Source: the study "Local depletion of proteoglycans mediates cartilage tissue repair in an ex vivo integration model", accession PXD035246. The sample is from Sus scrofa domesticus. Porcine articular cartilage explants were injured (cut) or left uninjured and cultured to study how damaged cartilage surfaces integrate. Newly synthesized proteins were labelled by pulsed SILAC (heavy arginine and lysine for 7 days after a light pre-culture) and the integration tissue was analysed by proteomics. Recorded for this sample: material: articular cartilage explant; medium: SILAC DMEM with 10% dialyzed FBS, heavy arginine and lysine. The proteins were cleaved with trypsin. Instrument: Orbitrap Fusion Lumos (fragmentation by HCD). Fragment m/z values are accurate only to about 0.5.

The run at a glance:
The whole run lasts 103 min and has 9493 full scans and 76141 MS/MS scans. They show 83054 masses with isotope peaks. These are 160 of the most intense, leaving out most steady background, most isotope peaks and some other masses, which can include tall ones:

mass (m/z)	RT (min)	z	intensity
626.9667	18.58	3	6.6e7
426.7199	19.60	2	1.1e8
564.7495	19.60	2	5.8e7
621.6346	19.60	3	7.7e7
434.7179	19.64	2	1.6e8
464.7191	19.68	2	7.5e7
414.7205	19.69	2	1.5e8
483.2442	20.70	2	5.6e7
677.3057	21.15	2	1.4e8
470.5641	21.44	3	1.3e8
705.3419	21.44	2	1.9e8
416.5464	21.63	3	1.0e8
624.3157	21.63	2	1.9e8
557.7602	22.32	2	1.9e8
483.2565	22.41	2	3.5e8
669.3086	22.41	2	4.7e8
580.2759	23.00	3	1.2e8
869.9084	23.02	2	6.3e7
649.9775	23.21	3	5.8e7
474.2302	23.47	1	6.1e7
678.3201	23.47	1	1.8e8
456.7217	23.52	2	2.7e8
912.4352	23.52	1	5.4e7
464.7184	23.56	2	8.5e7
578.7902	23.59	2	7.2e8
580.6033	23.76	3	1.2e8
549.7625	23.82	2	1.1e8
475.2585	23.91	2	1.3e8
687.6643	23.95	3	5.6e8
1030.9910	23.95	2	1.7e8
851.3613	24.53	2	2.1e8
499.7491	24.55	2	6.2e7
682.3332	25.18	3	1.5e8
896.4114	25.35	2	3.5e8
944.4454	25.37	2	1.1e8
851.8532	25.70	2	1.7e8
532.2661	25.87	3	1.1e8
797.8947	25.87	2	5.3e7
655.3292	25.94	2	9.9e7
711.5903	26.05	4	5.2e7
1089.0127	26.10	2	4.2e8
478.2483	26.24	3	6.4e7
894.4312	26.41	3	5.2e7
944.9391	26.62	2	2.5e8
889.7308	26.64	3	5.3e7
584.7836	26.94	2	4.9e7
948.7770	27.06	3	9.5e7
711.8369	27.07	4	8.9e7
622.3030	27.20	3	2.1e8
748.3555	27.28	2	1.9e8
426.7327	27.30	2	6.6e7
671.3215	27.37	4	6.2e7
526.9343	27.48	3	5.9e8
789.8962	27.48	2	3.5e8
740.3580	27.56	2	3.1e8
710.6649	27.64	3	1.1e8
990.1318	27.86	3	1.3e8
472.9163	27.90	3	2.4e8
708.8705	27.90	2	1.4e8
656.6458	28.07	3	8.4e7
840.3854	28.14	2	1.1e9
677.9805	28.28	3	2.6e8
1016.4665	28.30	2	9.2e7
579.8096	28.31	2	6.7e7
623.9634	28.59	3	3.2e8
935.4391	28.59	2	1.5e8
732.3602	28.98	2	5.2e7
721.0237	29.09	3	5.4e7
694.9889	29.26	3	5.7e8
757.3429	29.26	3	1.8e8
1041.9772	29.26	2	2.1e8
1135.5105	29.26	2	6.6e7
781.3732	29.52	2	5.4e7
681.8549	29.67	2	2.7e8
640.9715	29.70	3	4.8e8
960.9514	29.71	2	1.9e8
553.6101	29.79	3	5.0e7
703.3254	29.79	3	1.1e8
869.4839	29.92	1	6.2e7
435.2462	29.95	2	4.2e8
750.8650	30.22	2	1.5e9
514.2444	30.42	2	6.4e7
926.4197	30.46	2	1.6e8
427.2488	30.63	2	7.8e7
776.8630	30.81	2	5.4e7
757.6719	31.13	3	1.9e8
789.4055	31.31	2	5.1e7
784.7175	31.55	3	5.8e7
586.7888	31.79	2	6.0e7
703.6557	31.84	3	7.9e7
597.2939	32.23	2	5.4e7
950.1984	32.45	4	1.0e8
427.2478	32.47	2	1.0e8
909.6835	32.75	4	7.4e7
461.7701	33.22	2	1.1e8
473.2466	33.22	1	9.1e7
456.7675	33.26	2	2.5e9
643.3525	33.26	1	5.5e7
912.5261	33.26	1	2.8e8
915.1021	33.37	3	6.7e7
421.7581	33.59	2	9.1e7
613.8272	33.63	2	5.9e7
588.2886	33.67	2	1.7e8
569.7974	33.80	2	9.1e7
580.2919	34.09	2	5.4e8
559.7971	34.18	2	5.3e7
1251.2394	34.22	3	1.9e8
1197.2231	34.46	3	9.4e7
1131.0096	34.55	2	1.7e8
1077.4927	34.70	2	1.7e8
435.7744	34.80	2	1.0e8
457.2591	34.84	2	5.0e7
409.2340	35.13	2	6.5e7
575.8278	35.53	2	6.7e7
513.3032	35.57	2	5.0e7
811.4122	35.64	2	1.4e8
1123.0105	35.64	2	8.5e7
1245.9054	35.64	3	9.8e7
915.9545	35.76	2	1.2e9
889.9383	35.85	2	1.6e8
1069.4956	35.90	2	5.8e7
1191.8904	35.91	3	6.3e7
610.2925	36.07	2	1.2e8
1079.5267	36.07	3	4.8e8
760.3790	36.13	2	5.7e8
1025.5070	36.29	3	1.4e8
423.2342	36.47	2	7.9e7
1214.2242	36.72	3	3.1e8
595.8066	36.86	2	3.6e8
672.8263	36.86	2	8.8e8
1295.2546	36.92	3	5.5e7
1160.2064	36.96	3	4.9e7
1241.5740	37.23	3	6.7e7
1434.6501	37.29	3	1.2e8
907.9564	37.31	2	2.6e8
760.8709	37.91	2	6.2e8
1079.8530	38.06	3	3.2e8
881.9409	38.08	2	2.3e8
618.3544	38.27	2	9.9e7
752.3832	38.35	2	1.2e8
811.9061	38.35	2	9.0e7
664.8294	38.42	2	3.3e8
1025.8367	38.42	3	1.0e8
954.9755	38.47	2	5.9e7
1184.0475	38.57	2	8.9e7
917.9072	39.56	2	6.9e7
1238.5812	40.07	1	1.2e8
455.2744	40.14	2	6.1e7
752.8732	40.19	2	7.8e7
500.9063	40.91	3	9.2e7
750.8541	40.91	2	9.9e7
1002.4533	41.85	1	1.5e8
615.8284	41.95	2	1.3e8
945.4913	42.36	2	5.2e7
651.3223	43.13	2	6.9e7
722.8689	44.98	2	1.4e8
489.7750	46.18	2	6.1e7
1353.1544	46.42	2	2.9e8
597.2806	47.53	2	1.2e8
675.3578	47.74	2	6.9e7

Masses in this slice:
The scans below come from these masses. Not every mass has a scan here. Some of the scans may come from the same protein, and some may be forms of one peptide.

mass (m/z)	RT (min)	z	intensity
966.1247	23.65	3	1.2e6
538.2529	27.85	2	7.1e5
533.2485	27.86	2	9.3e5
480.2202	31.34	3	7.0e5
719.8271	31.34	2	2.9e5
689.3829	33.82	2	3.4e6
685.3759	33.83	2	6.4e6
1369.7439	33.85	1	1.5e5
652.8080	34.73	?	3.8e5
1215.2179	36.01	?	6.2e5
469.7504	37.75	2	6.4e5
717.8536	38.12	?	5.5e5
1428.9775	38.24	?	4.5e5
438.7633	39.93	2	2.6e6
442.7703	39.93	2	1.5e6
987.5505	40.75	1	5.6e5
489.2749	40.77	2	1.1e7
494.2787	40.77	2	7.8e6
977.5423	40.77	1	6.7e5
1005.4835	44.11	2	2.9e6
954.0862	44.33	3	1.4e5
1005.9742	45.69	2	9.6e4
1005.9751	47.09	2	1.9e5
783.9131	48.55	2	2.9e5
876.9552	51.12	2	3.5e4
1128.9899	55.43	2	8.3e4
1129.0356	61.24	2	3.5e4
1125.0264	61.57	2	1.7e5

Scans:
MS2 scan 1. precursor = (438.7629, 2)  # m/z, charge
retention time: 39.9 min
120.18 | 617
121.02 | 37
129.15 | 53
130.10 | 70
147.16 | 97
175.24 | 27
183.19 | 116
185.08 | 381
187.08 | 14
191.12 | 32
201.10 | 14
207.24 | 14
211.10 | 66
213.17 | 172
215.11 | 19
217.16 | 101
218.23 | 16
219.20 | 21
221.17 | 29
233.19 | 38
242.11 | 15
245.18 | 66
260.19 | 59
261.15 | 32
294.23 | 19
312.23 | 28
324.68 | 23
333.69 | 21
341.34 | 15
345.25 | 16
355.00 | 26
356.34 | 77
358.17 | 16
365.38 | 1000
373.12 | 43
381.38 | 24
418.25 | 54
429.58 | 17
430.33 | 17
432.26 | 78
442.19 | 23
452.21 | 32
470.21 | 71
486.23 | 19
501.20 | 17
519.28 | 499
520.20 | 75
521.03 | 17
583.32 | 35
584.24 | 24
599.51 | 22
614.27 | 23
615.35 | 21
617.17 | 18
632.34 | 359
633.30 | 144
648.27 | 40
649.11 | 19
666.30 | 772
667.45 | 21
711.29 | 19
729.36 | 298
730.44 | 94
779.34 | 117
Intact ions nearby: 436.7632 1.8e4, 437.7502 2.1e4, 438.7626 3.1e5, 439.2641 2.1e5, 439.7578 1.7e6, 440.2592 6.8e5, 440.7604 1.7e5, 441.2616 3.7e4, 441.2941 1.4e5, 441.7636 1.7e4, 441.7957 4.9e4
Ranked matches:
- FPLTSAIK (confidence 99%)
Interpreted peaks: y7^2 at 365.38 | y5 at 519.28 | y6 at 632.34 | y7 at 729.36 | y6 iso1 at 633.30 | a2 at 217.16 | y1 at 147.16 | b7 at 730.44 | y5 iso1 at 520.20 | y1-NH3 at 130.10 | b2 at 245.18 | y2 at 260.19 | y4 at 418.25 | y1-H2O at 129.15

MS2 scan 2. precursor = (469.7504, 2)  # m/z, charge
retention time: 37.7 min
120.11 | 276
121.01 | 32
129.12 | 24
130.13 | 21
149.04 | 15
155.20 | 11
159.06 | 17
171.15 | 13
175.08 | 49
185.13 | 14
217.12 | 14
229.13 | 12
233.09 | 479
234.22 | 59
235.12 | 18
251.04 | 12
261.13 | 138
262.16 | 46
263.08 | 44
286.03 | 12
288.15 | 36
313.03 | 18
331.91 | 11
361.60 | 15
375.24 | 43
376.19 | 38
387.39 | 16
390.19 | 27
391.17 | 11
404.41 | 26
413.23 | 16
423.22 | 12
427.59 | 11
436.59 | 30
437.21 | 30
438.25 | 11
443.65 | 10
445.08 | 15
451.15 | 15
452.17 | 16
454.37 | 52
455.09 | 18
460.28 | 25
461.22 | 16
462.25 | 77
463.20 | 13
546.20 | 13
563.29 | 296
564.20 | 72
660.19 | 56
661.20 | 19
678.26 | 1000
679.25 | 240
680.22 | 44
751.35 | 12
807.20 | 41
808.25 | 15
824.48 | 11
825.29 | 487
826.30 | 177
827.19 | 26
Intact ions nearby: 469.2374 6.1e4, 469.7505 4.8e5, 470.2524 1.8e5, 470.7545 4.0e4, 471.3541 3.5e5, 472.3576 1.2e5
Ranked matches:
- IFDTSLSR (confidence 99%)
Interpreted peaks: y6 at 678.26 | y7 at 825.29 | a2 at 233.09 | y5 at 563.29 | immonium F at 120.11 | y6 iso1 at 679.25 | y7 iso1 at 826.30 | b2 at 261.13 | y4 at 462.25 | b5 at 564.20 | y1 at 175.08 | y2 at 262.16 | y3 at 375.24 | b3 at 376.19 | y4 iso1 at 463.20

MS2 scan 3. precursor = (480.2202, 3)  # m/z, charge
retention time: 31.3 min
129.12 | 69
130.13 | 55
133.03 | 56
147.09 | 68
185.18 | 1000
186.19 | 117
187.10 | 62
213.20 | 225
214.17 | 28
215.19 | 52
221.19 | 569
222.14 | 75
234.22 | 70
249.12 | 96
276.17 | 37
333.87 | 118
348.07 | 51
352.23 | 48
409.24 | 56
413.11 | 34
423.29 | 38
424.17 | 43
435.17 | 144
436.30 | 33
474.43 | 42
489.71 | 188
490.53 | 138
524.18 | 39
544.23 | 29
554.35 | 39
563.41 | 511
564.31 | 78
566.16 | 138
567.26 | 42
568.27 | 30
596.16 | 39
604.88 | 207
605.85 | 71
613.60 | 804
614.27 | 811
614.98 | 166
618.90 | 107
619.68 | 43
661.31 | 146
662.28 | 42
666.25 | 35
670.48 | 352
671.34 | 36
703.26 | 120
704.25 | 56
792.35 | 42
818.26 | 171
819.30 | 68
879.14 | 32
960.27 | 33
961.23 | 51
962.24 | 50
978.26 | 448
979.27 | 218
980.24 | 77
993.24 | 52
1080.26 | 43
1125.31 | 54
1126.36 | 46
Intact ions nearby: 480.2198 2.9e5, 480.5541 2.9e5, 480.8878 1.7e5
Ranked matches:
- VITFC[Carbamidomethyl]DHMSNSK (confidence 99%)
Interpreted peaks: a2 at 185.18 | y10^2 at 613.60 | y9^2 at 563.41 | y8 at 978.26 | y11^2 at 670.48 | b2 at 213.20 | y8 iso1 at 979.27 | y10-H2O^2 at 604.88 | y8^2 at 489.71 | y7 at 818.26 | y11-H2O^2 at 661.31 | y4 at 435.17 | y5 at 566.16 | y6 at 703.26 | y2 at 234.22 | y1-H2O at 129.12 | y7 iso1 at 819.30 | y1 at 147.09 | y6 iso1 at 704.25 | y9 at 1125.31 | y3 at 348.07 | y6^2 at 352.23 | y9 iso1 at 1126.36 | y5 iso1 at 567.26 | y4 iso1 at 436.30 | y8-H2O at 960.27

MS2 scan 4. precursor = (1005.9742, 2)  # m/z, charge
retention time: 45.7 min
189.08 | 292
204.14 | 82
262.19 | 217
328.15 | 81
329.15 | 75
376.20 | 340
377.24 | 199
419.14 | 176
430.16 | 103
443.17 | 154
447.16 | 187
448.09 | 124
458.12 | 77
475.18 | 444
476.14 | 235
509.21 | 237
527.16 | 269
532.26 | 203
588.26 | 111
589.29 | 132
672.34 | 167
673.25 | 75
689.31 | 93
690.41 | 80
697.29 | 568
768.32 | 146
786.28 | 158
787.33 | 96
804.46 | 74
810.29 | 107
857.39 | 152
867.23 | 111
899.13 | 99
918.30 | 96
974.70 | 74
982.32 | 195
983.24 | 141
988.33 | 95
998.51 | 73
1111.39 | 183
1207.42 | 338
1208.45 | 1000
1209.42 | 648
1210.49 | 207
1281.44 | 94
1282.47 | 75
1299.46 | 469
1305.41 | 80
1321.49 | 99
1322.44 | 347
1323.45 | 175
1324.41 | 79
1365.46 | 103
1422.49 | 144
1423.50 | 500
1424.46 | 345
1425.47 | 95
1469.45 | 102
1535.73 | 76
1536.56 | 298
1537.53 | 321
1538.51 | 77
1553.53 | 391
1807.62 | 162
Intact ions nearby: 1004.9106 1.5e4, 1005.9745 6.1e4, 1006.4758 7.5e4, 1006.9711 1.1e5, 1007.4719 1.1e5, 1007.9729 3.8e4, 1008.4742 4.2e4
Ranked matches:
- FNN[Deamidated]VITNPQGDYDINTGK (confidence 50%)
- FNNVITNPQ[Deamidated]GDYDINTGK (confidence 25%)
- FNNVITN[Deamidated]PQGDYDINTGK (confidence 20%)
Too few site-determining ions to place the modification firmly.
Interpreted peaks for the leading candidate: y11 at 1207.42 | b2 at 262.19 | y5 at 532.26 | y9 at 982.32 | y4 at 419.14 | b6-H2O at 672.34 | b16 at 1807.62 | b7-H2O at 786.28 | y14^2 at 768.32 | y13 at 1422.49 | y9 iso1 at 983.24 | b5 at 589.29 | y7 at 810.29 | y12 at 1321.49 | y2 at 204.14 | b4-H2O at 458.12 | y14 at 1535.73 | b7 at 804.46

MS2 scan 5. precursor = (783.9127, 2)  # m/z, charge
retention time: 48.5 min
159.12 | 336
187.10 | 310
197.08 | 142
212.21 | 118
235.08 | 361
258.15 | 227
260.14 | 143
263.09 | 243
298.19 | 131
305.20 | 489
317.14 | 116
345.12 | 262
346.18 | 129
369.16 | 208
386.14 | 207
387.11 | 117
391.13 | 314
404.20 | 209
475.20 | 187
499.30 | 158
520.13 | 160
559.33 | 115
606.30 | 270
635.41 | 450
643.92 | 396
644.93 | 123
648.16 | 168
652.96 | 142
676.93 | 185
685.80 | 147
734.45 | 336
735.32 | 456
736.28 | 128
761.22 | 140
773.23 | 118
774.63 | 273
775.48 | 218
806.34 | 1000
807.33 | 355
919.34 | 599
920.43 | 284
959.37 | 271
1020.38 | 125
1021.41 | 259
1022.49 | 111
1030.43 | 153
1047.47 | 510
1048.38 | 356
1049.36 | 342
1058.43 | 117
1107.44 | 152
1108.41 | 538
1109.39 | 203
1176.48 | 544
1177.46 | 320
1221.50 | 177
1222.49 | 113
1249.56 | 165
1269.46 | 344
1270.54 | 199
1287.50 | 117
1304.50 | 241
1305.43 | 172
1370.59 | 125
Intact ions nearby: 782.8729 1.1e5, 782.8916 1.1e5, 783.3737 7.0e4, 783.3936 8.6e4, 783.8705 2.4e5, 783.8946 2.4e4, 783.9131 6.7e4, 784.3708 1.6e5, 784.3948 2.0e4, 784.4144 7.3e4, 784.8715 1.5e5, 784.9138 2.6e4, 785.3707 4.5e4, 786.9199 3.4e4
Ranked matches:
- VPTPNVSVVDLTC[Carbamidomethyl]R[Label:13C(6)15N(4)] (confidence 99%)
Interpreted peaks: y11^2 at 635.41 | y11 at 1269.46 | y13^2 at 734.45 | precursor-H2O^2 at 774.63 | y8 at 959.37 | y2 at 345.12 | y11 iso1 at 1270.54 | y12^2 at 685.80 | b2 at 197.08 | b3 at 298.19 | y12 at 1370.59 | y6 at 773.23 | y9 at 1058.43 | y4 at 559.33

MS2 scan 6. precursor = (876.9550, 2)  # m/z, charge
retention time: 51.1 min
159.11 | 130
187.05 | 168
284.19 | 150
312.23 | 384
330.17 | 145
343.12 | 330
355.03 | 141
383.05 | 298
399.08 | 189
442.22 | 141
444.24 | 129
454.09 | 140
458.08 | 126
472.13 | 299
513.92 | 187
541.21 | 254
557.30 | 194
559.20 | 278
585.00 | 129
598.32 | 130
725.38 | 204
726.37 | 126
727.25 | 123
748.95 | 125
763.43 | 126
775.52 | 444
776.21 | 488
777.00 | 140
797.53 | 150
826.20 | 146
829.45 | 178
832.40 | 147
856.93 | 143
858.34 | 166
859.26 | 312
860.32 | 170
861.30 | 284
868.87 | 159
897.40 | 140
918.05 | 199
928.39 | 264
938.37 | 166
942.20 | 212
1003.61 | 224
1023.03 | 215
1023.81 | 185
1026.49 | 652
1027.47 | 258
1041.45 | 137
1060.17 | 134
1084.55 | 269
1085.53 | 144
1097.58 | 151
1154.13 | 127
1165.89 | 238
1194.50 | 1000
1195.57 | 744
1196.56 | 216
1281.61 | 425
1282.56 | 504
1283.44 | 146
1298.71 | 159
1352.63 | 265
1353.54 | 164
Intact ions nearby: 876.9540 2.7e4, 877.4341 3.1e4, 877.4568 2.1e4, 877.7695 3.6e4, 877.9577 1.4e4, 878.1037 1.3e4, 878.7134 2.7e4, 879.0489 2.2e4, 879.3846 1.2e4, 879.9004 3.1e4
Ranked matches:
- EEAAASPAPAADDLALLK (confidence 99%)
Interpreted peaks: y12 at 1194.50 | y12 iso1 at 1195.57 | y10 at 1026.49 | y13 at 1281.61 | b5 at 472.13 | b4-H2O at 383.05 | b6 at 559.20 | y14 at 1352.63 | y10 iso1 at 1027.47 | b6-H2O at 541.21 | y5 at 557.30 | y10^2 at 513.92 | y8 at 858.34 | a11 at 938.37 | y14 iso1 at 1353.54 | y11 at 1097.58 | b3 at 330.17 | b5-H2O at 454.09 | y4 at 444.24 | b8 at 727.25

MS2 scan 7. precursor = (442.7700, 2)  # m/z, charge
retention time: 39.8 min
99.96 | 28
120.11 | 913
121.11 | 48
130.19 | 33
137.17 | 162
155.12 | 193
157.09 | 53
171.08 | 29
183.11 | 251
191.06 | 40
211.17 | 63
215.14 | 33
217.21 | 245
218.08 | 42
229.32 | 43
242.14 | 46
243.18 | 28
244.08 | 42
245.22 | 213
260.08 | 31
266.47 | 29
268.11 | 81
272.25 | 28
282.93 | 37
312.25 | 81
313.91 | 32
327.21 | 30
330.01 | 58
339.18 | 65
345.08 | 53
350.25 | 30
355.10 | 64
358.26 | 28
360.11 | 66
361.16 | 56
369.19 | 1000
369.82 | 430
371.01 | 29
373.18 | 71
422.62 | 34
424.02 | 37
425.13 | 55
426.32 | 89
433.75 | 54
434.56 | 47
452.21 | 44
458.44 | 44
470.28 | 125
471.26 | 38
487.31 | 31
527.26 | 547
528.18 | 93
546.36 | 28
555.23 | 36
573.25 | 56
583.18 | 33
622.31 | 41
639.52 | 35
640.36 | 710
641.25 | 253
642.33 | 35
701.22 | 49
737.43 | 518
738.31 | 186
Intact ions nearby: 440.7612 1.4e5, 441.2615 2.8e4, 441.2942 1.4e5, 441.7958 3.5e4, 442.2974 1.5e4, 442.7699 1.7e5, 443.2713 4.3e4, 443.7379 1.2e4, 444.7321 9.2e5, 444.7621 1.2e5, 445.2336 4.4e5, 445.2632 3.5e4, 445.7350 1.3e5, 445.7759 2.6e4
Compared with scan 1, the neutral mass is about 8.01 Da heavier. Shared peaks include that scan's b2. Moved by the same mass: that scan's y1 to 155.12, y2 to 268.11, y4 to 426.32, y5 to 527.26, y6 to 640.36.
Ranked matches:
- FPLTSAIK[Label:13C(6)15N(2)] (confidence 99%)
Interpreted peaks: y7^2 at 369.19 | y6 at 640.36 | y5 at 527.26 | y7 at 737.43 | y6 iso1 at 641.25 | a2 at 217.21 | b2 at 245.22 | y1 at 155.12 | y7 iso1 at 738.31 | y1-H2O at 137.17 | y5 iso1 at 528.18 | y4 at 426.32 | y2 at 268.11 | y3 at 339.18 | b3 at 358.26 | b5 at 546.36

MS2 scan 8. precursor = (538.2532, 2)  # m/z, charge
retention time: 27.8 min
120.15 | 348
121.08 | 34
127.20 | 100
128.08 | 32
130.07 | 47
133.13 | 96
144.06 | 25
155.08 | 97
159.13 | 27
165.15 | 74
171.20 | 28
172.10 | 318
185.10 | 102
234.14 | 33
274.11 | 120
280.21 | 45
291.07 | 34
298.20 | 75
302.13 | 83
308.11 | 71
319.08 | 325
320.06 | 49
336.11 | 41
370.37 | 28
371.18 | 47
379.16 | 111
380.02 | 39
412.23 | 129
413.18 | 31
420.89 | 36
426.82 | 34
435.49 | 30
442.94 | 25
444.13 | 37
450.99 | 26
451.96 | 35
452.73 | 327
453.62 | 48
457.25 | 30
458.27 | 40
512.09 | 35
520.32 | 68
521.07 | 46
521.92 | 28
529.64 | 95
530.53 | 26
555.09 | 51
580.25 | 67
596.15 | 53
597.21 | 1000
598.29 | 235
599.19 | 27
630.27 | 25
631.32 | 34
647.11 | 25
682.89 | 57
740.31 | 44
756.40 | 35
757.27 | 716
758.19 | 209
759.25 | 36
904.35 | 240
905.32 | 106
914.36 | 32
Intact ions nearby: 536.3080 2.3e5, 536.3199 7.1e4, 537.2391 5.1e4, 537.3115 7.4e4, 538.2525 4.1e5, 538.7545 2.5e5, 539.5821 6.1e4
Ranked matches:
- GNFC[Carbamidomethyl]GQNLR[Label:13C(6)15N(4)] (confidence 99%)
Interpreted peaks: y5 at 597.21 | y6 at 757.27 | immonium F at 120.15 | y7^2 at 452.73 | b3 at 319.08 | b2 at 172.10 | y7 at 904.35 | y5 iso1 at 598.29 | y6 iso1 at 758.19 | y3 at 412.23 | y6^2 at 379.16 | y7 iso1 at 905.32 | y1 at 185.10 | b2-NH3 at 155.08 | b3-NH3 at 302.13 | y2 at 298.20 | y5-NH3 at 580.25 | y2-H2O at 280.21 | y6-NH3 at 740.31 | a3 at 291.07 | y3 iso1 at 413.18 | a2 at 144.06 | b6-NH3 at 647.11

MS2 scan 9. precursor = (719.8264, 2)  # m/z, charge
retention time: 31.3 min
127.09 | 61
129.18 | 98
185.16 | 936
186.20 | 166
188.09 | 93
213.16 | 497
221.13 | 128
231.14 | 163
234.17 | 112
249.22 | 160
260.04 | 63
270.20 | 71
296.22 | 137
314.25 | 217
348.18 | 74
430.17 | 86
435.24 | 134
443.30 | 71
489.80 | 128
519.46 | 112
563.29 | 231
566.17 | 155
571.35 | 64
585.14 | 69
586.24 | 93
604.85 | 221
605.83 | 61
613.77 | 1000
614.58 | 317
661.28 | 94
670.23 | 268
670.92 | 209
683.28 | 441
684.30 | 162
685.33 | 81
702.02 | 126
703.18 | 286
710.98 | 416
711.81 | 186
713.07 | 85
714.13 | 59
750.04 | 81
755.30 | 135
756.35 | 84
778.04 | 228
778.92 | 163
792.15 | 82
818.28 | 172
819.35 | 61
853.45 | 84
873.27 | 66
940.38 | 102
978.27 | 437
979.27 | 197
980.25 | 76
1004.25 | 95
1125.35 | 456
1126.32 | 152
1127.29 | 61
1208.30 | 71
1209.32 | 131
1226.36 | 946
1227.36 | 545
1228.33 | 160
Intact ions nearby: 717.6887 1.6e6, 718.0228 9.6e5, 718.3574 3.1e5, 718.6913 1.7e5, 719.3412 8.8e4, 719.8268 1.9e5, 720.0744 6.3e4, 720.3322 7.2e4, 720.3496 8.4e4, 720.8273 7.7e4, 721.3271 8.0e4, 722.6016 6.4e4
Same neutral mass as scan 3, at another charge and at about the same time. Recurring here: that scan's y6, y7, y8, y8^2, y9, y9^2, y10^2 and y11^2.
Ranked matches:
- VITFC[Carbamidomethyl]DHMSNSK (confidence 99%)
Interpreted peaks: y10^2 at 613.77 | y10 at 1226.36 | a2 at 185.16 | y10 iso1 at 1227.36 | b2 at 213.16 | y9 at 1125.35 | y8 at 978.27 | precursor-H2O^2 at 710.98 | y6 at 703.18 | y11^2 at 670.23 | y9^2 at 563.29 | b3 at 314.25 | y8 iso1 at 979.27 | y7 at 818.28 | y5 at 566.17 | y9 iso1 at 1126.32 | b3-H2O at 296.22 | y4 at 435.24 | y10-NH3 at 1209.32 | y8^2 at 489.80 | y2 at 234.17 | b8 at 1004.25 | y3 at 348.18 | b4-H2O at 443.30 | y10-H2O at 1208.30 | b7 at 873.27 | y7 iso1 at 819.35

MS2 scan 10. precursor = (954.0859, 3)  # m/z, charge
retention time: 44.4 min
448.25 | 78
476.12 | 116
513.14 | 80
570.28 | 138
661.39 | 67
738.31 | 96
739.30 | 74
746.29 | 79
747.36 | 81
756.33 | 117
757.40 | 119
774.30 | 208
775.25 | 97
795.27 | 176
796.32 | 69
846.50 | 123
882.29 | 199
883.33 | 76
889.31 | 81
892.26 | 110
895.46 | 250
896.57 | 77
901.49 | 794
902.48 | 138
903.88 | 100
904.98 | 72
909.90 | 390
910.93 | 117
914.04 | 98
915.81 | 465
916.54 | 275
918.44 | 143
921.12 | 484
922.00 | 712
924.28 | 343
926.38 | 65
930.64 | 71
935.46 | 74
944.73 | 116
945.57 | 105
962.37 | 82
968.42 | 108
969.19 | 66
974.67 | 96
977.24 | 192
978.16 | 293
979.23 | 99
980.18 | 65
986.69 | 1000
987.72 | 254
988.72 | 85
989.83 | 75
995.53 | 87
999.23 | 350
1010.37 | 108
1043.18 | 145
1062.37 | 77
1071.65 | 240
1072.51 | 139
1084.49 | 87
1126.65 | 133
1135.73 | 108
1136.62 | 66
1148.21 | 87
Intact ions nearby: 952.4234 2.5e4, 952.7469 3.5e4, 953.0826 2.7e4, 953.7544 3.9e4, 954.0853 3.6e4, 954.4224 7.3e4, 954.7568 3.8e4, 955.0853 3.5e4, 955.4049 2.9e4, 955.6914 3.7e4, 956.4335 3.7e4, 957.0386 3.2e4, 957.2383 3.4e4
Ranked matches: unassigned

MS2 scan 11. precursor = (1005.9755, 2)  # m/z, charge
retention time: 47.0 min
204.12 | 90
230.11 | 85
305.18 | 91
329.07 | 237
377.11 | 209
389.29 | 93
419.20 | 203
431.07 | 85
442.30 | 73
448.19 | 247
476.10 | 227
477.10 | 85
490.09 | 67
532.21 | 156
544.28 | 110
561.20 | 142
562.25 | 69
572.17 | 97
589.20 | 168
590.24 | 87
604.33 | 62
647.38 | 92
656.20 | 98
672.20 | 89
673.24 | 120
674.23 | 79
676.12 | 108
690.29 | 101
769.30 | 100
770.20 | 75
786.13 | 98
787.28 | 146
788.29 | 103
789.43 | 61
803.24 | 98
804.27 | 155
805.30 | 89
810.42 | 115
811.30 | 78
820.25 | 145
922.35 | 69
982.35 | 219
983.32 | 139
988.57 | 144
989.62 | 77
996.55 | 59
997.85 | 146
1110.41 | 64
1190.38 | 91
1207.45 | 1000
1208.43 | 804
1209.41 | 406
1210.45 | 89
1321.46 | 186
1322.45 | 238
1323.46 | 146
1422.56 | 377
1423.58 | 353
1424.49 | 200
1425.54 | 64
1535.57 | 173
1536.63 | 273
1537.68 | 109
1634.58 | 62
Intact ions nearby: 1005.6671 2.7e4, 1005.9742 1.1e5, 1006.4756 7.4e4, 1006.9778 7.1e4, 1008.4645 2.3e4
Ranked matches:
- FN[Deamidated]NVITNPQGDYDINTGK (confidence 75%)
- FNN[Deamidated]VITNPQGDYDINTGK (confidence 25%)
Too few site-determining ions to place the modification firmly.
Interpreted peaks for the leading candidate: y11 at 1207.45 | y11 iso1 at 1208.43 | y13 at 1422.56 | y13 iso1 at 1423.58 | a4 at 448.19 | b4 at 476.10 | y9 at 982.35 | b3 at 377.11 | y4 at 419.20 | y12 at 1321.46 | y14 at 1535.57 | b5 at 589.20 | y5 at 532.21 | b7 at 804.27 | b7-NH3 at 787.28 | a5 at 561.20 | y9 iso1 at 983.32 | b6-NH3 at 673.24 | y7 at 810.42 | b6 at 690.29 | b5-NH3 at 572.17 | y6 at 647.38 | y3 at 305.18 | y11-NH3 at 1190.38 | y2 at 204.12 | b6-H2O at 672.20 | b7 iso1 at 805.30 | b5 iso1 at 590.24 | b4 iso1 at 477.10 | y10 at 1110.41 | y15 at 1634.58 | y11^2 at 604.33

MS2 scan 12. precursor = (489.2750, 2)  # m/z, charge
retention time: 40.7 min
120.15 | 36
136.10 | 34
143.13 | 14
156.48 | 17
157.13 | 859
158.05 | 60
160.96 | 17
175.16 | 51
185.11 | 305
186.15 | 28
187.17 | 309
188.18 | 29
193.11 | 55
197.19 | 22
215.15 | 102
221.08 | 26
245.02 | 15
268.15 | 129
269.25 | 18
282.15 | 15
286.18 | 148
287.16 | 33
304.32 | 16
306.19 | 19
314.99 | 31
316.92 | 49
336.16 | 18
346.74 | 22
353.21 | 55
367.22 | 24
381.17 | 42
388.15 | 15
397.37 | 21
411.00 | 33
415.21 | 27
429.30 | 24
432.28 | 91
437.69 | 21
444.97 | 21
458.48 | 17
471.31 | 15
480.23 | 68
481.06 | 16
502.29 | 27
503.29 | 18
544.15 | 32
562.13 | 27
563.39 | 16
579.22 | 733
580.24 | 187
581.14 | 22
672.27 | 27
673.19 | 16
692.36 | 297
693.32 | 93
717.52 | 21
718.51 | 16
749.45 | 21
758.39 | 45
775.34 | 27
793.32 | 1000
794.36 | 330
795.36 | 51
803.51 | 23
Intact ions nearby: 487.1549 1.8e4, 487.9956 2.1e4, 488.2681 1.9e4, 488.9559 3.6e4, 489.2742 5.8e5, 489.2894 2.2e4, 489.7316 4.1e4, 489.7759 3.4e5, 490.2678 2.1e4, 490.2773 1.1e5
Ranked matches:
- AITIFQER (confidence 99%)
Interpreted peaks: y6 at 793.32 | a2 at 157.13 | y4 at 579.22 | y6 iso1 at 794.36 | b2 at 185.11 | y5 at 692.36 | y4 iso1 at 580.24 | b3 at 286.18 | b3-H2O at 268.15 | y5 iso1 at 693.32 | y3 at 432.28 | precursor-H2O^2 at 480.23 | y1 at 175.16 | b4-H2O at 381.17 | immonium F at 120.15 | y3-NH3 at 415.21 | b7 at 803.51 | y5^2 at 346.74

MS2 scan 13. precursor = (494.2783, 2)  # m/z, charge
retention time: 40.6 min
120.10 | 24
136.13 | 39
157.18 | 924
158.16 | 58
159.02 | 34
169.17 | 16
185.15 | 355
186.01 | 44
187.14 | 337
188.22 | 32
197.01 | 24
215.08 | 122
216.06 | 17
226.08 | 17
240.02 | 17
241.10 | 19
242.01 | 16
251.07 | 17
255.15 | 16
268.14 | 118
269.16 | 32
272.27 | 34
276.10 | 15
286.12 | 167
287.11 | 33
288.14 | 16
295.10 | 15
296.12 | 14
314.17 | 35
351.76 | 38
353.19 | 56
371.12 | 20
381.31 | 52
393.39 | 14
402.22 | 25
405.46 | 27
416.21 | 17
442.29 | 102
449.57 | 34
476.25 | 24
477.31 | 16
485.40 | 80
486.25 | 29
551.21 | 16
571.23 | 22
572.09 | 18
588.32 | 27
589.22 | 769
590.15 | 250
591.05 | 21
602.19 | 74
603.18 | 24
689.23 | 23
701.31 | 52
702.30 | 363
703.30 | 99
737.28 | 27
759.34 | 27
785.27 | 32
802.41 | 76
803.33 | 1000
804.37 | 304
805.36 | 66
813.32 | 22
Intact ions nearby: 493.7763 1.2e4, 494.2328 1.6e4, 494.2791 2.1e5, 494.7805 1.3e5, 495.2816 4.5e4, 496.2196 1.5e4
Against scan 12, this peptide measures about 10.01 Da heavier. Shared peaks include scan 12's b3. Moved by the same mass, divided by the ion's charge: scan 12's y3 to 442.29, y4 to 589.22, y5 to 702.30, y5^2 to 351.76, y6 to 803.33.
Ranked matches:
- AITIFQER[Label:13C(6)15N(4)] (confidence 99%)
Interpreted peaks: y6 at 803.33 | a2 at 157.18 | y4 at 589.22 | y5 at 702.30 | y1 or b2 at 185.15 | y6 iso1 at 804.37 | y4 iso1 at 590.15 | b3 at 286.12 | b3-H2O at 268.14 | y3 at 442.29 | y5 iso1 at 703.30 | precursor-H2O^2 at 485.40 | b4-H2O at 381.31 | y5^2 at 351.76 | y2 at 314.17 | immonium F at 120.10 | y4-H2O at 571.23

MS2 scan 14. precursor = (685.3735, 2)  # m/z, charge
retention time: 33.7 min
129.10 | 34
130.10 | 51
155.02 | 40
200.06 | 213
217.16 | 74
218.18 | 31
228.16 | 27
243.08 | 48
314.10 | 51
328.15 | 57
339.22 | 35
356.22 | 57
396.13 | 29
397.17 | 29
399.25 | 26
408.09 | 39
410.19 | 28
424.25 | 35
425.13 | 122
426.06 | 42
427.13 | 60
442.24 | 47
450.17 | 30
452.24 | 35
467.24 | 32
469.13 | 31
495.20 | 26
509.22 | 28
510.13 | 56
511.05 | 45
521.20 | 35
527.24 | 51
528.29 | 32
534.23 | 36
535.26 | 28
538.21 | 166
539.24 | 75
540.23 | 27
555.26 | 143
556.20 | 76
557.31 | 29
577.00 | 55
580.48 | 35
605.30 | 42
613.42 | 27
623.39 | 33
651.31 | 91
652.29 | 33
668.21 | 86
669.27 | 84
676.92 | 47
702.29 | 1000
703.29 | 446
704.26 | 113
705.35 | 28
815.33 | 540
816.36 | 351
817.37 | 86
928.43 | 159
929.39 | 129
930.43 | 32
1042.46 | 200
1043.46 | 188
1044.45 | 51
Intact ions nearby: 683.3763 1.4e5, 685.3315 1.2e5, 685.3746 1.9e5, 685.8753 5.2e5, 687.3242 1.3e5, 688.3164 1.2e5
Ranked matches:
- GAAQNIIPASTGAAK (confidence 99%)
Interpreted peaks: y8 at 702.29 | y9 at 815.33 | y8 iso1 at 703.29 | y9 iso1 at 816.36 | b3 at 200.06 | y11 at 1042.46 | b6-NH3 at 538.21 | y10 at 928.43 | b6 at 555.26 | b5-NH3 at 425.13 | b7-NH3 at 651.31 | b7 at 668.21 | b6-NH3 iso1 at 539.24 | a6 at 527.24 | b5 at 442.24 | b5-NH3 iso1 at 426.06 | y7 at 605.30 | y6 at 534.23 | b7-NH3 iso1 at 652.29

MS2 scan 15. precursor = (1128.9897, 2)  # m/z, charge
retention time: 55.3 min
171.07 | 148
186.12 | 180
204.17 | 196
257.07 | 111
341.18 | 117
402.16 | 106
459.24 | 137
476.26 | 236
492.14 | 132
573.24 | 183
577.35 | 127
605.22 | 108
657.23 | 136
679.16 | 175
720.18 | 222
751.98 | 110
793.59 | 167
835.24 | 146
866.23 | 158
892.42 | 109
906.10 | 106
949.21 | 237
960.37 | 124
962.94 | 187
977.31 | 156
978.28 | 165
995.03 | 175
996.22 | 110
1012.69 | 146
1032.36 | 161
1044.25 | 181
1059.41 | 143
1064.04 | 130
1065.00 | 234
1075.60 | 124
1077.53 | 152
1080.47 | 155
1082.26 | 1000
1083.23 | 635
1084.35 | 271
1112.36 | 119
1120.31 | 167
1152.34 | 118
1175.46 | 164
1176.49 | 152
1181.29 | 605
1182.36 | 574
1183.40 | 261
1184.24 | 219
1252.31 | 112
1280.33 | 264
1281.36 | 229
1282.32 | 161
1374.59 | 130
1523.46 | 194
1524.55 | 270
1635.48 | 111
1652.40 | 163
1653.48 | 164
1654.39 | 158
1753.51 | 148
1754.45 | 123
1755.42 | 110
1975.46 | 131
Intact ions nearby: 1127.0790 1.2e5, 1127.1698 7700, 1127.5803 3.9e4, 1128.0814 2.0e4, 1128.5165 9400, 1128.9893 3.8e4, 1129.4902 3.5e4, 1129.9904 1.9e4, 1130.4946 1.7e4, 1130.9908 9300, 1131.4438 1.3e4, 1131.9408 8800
Ranked matches:
- GILGYTEDQVVSC[Carbamidomethyl]DFNSDTH (confidence 99%)
Interpreted peaks: y9 at 1082.26 | y9 iso1 at 1083.23 | y10 at 1181.29 | y11 at 1280.33 | y11 iso1 at 1281.36 | y6 at 720.18 | y13 at 1523.46 | y5 at 573.24 | y8-NH3 or y17-H2O^2 at 978.28 | y14 iso1 at 1653.48 | b11 at 1175.46 | y14 at 1652.40 | b9 at 977.31 | b11 iso1 at 1176.49 | y15 at 1753.51 | b2 at 171.07 | y7 at 835.24 | b10-NH3 at 1059.41 | b9-NH3 at 960.37 | y15 iso1 at 1754.45 | b4 at 341.18 | y14-NH3 at 1635.48 | y2 at 257.07 | b6 at 605.22

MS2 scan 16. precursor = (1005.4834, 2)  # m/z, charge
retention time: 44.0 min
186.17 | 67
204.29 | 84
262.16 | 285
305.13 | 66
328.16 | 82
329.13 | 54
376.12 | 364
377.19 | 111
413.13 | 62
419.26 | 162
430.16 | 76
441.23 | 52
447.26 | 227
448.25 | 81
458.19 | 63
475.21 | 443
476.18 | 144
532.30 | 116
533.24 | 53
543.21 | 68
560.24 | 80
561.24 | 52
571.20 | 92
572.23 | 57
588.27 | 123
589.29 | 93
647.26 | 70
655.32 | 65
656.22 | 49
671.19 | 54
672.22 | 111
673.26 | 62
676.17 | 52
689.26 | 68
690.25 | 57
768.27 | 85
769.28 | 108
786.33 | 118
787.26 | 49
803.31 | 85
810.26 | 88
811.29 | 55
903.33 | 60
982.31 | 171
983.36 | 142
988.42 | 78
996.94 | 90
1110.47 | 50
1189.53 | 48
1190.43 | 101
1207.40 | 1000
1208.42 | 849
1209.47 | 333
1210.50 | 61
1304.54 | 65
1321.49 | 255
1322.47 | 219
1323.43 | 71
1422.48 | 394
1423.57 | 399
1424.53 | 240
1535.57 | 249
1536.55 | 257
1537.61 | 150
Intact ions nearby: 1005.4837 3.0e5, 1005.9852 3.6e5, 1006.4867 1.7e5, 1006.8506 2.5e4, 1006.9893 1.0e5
Ranked matches:
- FNNVITNPQGDYDINTGK (confidence 99%)
Interpreted peaks: y11 at 1207.40 | y11 iso1 at 1208.42 | b4 at 475.21 | y13 iso1 at 1423.57 | y13 at 1422.48 | b3 at 376.12 | b2 at 262.16 | y14 iso1 at 1536.55 | y12 at 1321.49 | y14 at 1535.57 | a4 at 447.26 | y12 iso1 at 1322.47 | y9 at 982.31 | y4 at 419.26 | b4 iso1 at 476.18 | b5 at 588.27 | b7-NH3 at 786.33 | y5 at 532.30 | b3 iso1 at 377.19 | b6-NH3 at 672.22 | y11-NH3 at 1190.43 | b5-NH3 at 571.20 | y7 at 810.26 | y14^2 at 768.27 | b7 at 803.31 | y2 at 204.29 | a5 at 560.24 | y6 at 647.26 | b6 at 689.26 | y2-H2O at 186.17 | y3 at 305.13 | y12-NH3 at 1304.54 | b4-NH3 at 458.19 | b6-NH3 iso1 at 673.26 | y7 iso1 at 811.29 | b6-H2O at 671.19 | y5 iso1 at 533.24 | y10 at 1110.47 | b7-NH3 iso1 at 787.26 | y11-H2O at 1189.53

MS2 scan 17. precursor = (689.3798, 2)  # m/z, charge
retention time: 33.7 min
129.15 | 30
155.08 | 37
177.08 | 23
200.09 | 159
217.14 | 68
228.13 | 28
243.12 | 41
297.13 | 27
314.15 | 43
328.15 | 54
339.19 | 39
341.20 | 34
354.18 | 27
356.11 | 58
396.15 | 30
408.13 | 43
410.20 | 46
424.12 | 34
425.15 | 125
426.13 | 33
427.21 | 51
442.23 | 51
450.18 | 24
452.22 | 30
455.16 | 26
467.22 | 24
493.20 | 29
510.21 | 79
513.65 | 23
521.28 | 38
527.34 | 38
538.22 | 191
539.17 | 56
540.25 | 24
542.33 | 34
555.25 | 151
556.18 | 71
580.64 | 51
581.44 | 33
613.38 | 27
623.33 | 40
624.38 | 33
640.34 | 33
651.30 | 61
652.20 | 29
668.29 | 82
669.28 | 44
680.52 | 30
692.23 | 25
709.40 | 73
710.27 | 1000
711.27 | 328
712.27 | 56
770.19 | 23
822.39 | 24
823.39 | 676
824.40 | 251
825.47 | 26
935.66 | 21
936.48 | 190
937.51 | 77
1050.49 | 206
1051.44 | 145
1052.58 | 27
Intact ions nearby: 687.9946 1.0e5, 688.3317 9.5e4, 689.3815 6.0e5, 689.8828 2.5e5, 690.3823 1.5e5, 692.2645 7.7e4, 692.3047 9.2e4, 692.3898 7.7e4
Compared with scan 14, the neutral mass is about 8.01 Da heavier. Recurring here: that scan's b3, b5, b6 and b7. Moved by the same mass: that scan's y6 to 542.33, y7 to 613.38, y8 to 710.27, y9 to 823.39, y10 to 936.48.
Ranked matches:
- GAAQNIIPASTGAAK[Label:13C(6)15N(2)] (confidence 99%)
Interpreted peaks: y8 at 710.27 | y9 at 823.39 | y8 iso1 at 711.27 | y9 iso1 at 824.40 | y11 at 1050.49 | b6-NH3 at 538.22 | y10 at 936.48 | b3 at 200.09 | b6 at 555.25 | y11 iso1 at 1051.44 | b5-NH3 at 425.15 | b7 at 668.29 | y10 iso1 at 937.51 | b6 iso1 at 556.18 | b7-NH3 at 651.30 | b6-NH3 iso1 at 539.17 | b4 at 328.15 | b5 at 442.23 | b7 iso1 at 669.28 | y1 at 155.08 | b5-H2O at 424.12 | y6 at 542.33 | b5-NH3 iso1 at 426.13 | a7 at 640.34 | b7-NH3 iso1 at 652.20 | y4 at 354.18 | y7 at 613.38 | y3 at 297.13 | y5 at 455.16 | y8-H2O at 692.23

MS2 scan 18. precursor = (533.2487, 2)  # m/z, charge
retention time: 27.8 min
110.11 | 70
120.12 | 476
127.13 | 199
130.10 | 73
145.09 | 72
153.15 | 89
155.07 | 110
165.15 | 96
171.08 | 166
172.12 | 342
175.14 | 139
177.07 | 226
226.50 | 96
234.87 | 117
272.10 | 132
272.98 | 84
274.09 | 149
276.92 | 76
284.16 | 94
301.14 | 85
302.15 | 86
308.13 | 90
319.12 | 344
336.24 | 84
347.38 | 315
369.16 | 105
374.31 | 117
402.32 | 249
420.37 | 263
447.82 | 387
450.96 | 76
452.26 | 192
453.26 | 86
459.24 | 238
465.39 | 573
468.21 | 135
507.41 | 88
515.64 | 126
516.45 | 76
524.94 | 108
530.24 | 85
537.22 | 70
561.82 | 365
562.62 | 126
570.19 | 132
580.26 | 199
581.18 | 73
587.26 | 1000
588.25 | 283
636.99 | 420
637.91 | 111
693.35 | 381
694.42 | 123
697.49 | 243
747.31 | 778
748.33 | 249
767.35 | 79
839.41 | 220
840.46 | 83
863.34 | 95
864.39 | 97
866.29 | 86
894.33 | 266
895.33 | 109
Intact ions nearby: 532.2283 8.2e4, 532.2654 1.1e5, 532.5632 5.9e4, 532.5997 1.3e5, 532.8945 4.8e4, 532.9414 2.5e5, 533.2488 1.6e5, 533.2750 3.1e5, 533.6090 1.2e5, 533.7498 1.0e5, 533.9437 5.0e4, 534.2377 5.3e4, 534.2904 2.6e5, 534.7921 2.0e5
Against scan 8, the neutral mass is about 10.01 Da lighter. Recurring here: that scan's b2 and b3. Moved by the same mass, divided by the ion's charge: scan 8's y1 to 175.14, y3 to 402.32, y5 to 587.26, y6 to 747.31, y6^2 to 374.31.
Ranked matches:
- GNFC[Carbamidomethyl]GQNLR (confidence 99%)
Interpreted peaks: y5 at 587.26 | y6 at 747.31 | immonium F at 120.12 | y7^2 at 447.82 | b3 at 319.12 | b2 at 172.12 | y5 iso1 at 588.25 | y7 at 894.33 | y6 iso1 at 748.33 | y3 at 402.32 | y1 at 175.14 | y6^2 at 374.31 | b2-NH3 at 155.07 | y7 iso1 at 895.33 | b3-NH3 at 302.15 | b3-H2O at 301.14 | y4 at 530.24

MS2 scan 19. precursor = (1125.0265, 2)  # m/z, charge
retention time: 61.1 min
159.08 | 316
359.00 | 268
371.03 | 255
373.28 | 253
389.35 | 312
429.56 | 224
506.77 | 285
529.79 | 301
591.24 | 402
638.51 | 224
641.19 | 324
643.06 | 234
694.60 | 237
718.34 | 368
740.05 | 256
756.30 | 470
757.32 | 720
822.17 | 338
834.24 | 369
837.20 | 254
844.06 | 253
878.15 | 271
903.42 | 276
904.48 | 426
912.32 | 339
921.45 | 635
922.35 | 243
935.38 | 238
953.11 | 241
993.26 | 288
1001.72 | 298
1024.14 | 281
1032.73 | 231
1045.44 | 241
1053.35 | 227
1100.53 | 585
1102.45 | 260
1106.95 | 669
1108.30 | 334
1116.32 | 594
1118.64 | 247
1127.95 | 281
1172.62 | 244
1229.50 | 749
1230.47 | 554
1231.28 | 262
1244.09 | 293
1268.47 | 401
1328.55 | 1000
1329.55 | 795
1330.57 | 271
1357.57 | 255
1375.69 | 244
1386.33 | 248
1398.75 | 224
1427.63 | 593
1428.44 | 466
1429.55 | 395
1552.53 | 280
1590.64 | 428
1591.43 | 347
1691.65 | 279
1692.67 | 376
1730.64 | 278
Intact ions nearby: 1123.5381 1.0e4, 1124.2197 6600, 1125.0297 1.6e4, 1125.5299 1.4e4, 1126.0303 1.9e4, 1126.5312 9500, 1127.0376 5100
Ranked matches:
- WGDAGATYVVESTGVFTTMEK (confidence 90%)
Interpreted peaks: y12 at 1328.55 | y12 iso1 at 1329.55 | y11 at 1229.50 | b9 at 921.45 | precursor-H2O^2 at 1116.32 | y13 at 1427.63 | y10 at 1100.53 | y11 iso1 at 1230.47 | y6 at 756.30 | y13 iso1 at 1428.44 | y14 at 1590.64 | y8 at 912.32 | b8 at 822.17 | b7-H2O at 641.19 | y15 at 1691.65 | b9-H2O at 903.42 | b3 at 359.00 | y7-H2O or y15-H2O^2 at 837.20 | b9 iso1 at 922.35

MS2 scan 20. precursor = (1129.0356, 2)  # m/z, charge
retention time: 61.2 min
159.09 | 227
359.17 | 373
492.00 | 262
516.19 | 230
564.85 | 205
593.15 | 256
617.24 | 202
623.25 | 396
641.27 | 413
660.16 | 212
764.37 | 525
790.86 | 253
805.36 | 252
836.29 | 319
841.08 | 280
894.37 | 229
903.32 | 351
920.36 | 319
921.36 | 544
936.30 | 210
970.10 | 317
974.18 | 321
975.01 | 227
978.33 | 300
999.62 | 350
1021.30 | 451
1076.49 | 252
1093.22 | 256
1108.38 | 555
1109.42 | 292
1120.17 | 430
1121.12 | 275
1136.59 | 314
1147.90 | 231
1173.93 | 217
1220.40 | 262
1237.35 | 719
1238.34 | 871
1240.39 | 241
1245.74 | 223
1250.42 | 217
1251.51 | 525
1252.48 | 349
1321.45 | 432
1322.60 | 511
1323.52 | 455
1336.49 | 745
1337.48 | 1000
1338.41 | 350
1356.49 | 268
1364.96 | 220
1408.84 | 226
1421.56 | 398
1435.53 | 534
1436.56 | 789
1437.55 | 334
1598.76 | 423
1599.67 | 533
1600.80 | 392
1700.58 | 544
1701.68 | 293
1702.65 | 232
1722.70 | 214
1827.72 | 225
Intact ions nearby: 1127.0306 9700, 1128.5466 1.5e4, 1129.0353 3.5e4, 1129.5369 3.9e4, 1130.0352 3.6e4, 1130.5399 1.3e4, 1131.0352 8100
Against scan 19, the neutral mass is about 8.02 Da heavier. Recurring here: scan 19's b3 and b9. Shifted by that mass: scan 19's y6 to 764.37, y8 to 920.36, y10 to 1108.38, y11 to 1237.35, y12 to 1336.49.
Ranked matches:
- WGDAGATYVVESTGVFTTMEK[Label:13C(6)15N(2)] (confidence 99%)
Interpreted peaks: b13 at 1337.48 | y12 at 1336.49 | y11 at 1237.35 | y10 at 1108.38 | b9 at 921.36 | y13 at 1435.53 | y6 at 764.37 | y9 at 1021.30 | precursor-H2O^2 at 1120.17 | y14 at 1598.76 | b7-H2O at 641.27 | b3 at 359.17 | b9-H2O at 903.32 | b13 iso1 at 1338.41 | y8 at 920.36 | y10 iso1 at 1109.42 | y11-NH3 at 1220.40 | y14-H2O^2 at 790.86 | y4 at 516.19 | y17 at 1827.72 | y5 at 617.24

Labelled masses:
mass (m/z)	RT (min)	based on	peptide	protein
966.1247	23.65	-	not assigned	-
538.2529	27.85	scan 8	GNFC[Carbamidomethyl]GQNLR[Label:13C(6)15N(4)]	Chitinase-3-like protein 1 (A0A8D1KL36)
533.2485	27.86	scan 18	GNFC[Carbamidomethyl]GQNLR	Chitinase-3-like protein 1 (A0A8D1KL36)
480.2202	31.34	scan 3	VITFC[Carbamidomethyl]DHMSNSK	C1QC
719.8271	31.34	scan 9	VITFC[Carbamidomethyl]DHMSNSK	C1QC
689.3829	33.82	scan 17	GAAQNIIPASTGAAK[Label:13C(6)15N(2)]	GAPDH
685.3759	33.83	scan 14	GAAQNIIPASTGAAK	GAPDH
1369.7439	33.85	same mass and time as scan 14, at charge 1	GAAQNIIPASTGAAK	GAPDH
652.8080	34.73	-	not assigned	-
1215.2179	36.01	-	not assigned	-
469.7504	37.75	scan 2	IFDTSLSR	peptidylprolyl isomerase (A0A4X1WDW0)
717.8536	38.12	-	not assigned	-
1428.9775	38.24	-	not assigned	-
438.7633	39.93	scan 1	FPLTSAIK	Chitinase-3-like protein 1 (A0A8D1KL36)
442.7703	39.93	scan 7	FPLTSAIK[Label:13C(6)15N(2)]	Chitinase-3-like protein 1 (A0A8D1KL36)
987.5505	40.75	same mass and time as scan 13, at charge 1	AITIFQER[Label:13C(6)15N(4)]	GAPDH
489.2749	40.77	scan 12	AITIFQER	GAPDH
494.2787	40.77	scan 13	AITIFQER[Label:13C(6)15N(4)]	GAPDH
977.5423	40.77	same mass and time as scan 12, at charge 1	AITIFQER	GAPDH
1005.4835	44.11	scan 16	FNNVITNPQGDYDINTGK	C1QC
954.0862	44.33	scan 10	not assigned	-
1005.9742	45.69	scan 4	FNN[Deamidated]VITNPQGDYDINTGK (site uncertain)	C1QC
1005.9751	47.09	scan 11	FN[Deamidated]NVITNPQGDYDINTGK (site uncertain)	C1QC
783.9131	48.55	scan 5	VPTPNVSVVDLTC[Carbamidomethyl]R[Label:13C(6)15N(4)]	GAPDH
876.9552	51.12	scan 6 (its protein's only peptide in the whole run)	EEAAASPAPAADDLALLK	Metadherin (A0A8D0T7B9) (rests on one peptide)
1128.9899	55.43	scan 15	GILGYTEDQVVSC[Carbamidomethyl]DFNSDTH	GAPDH
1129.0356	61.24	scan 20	WGDAGATYVVESTGVFTTMEK[Label:13C(6)15N(2)]	GAPDH
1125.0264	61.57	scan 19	WGDAGATYVVESTGVFTTMEK	GAPDH

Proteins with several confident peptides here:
- Scans 1, 7, 8 and 18: 2 peptides of Chitinase-3-like protein 1 (A0A8D1KL36). These scans cover residues 451-467 of its 473 residues.
- Scans 3, 4, 9, 11 and 16: 2 peptides of Complement C1q C chain (C1QC, A0A286ZSJ7). These scans cover residues 140-157 and 189-200 of its 245 residues.
- Scans 5, 12, 13, 14, 15, 17, 19 and 20: 5 peptides of Glyceraldehyde-3-phosphate dehydrogenase (GAPDH, P00355). These scans cover residues 71-78, 85-105, 199-213, 233-246 and 270-289 of its 333 residues.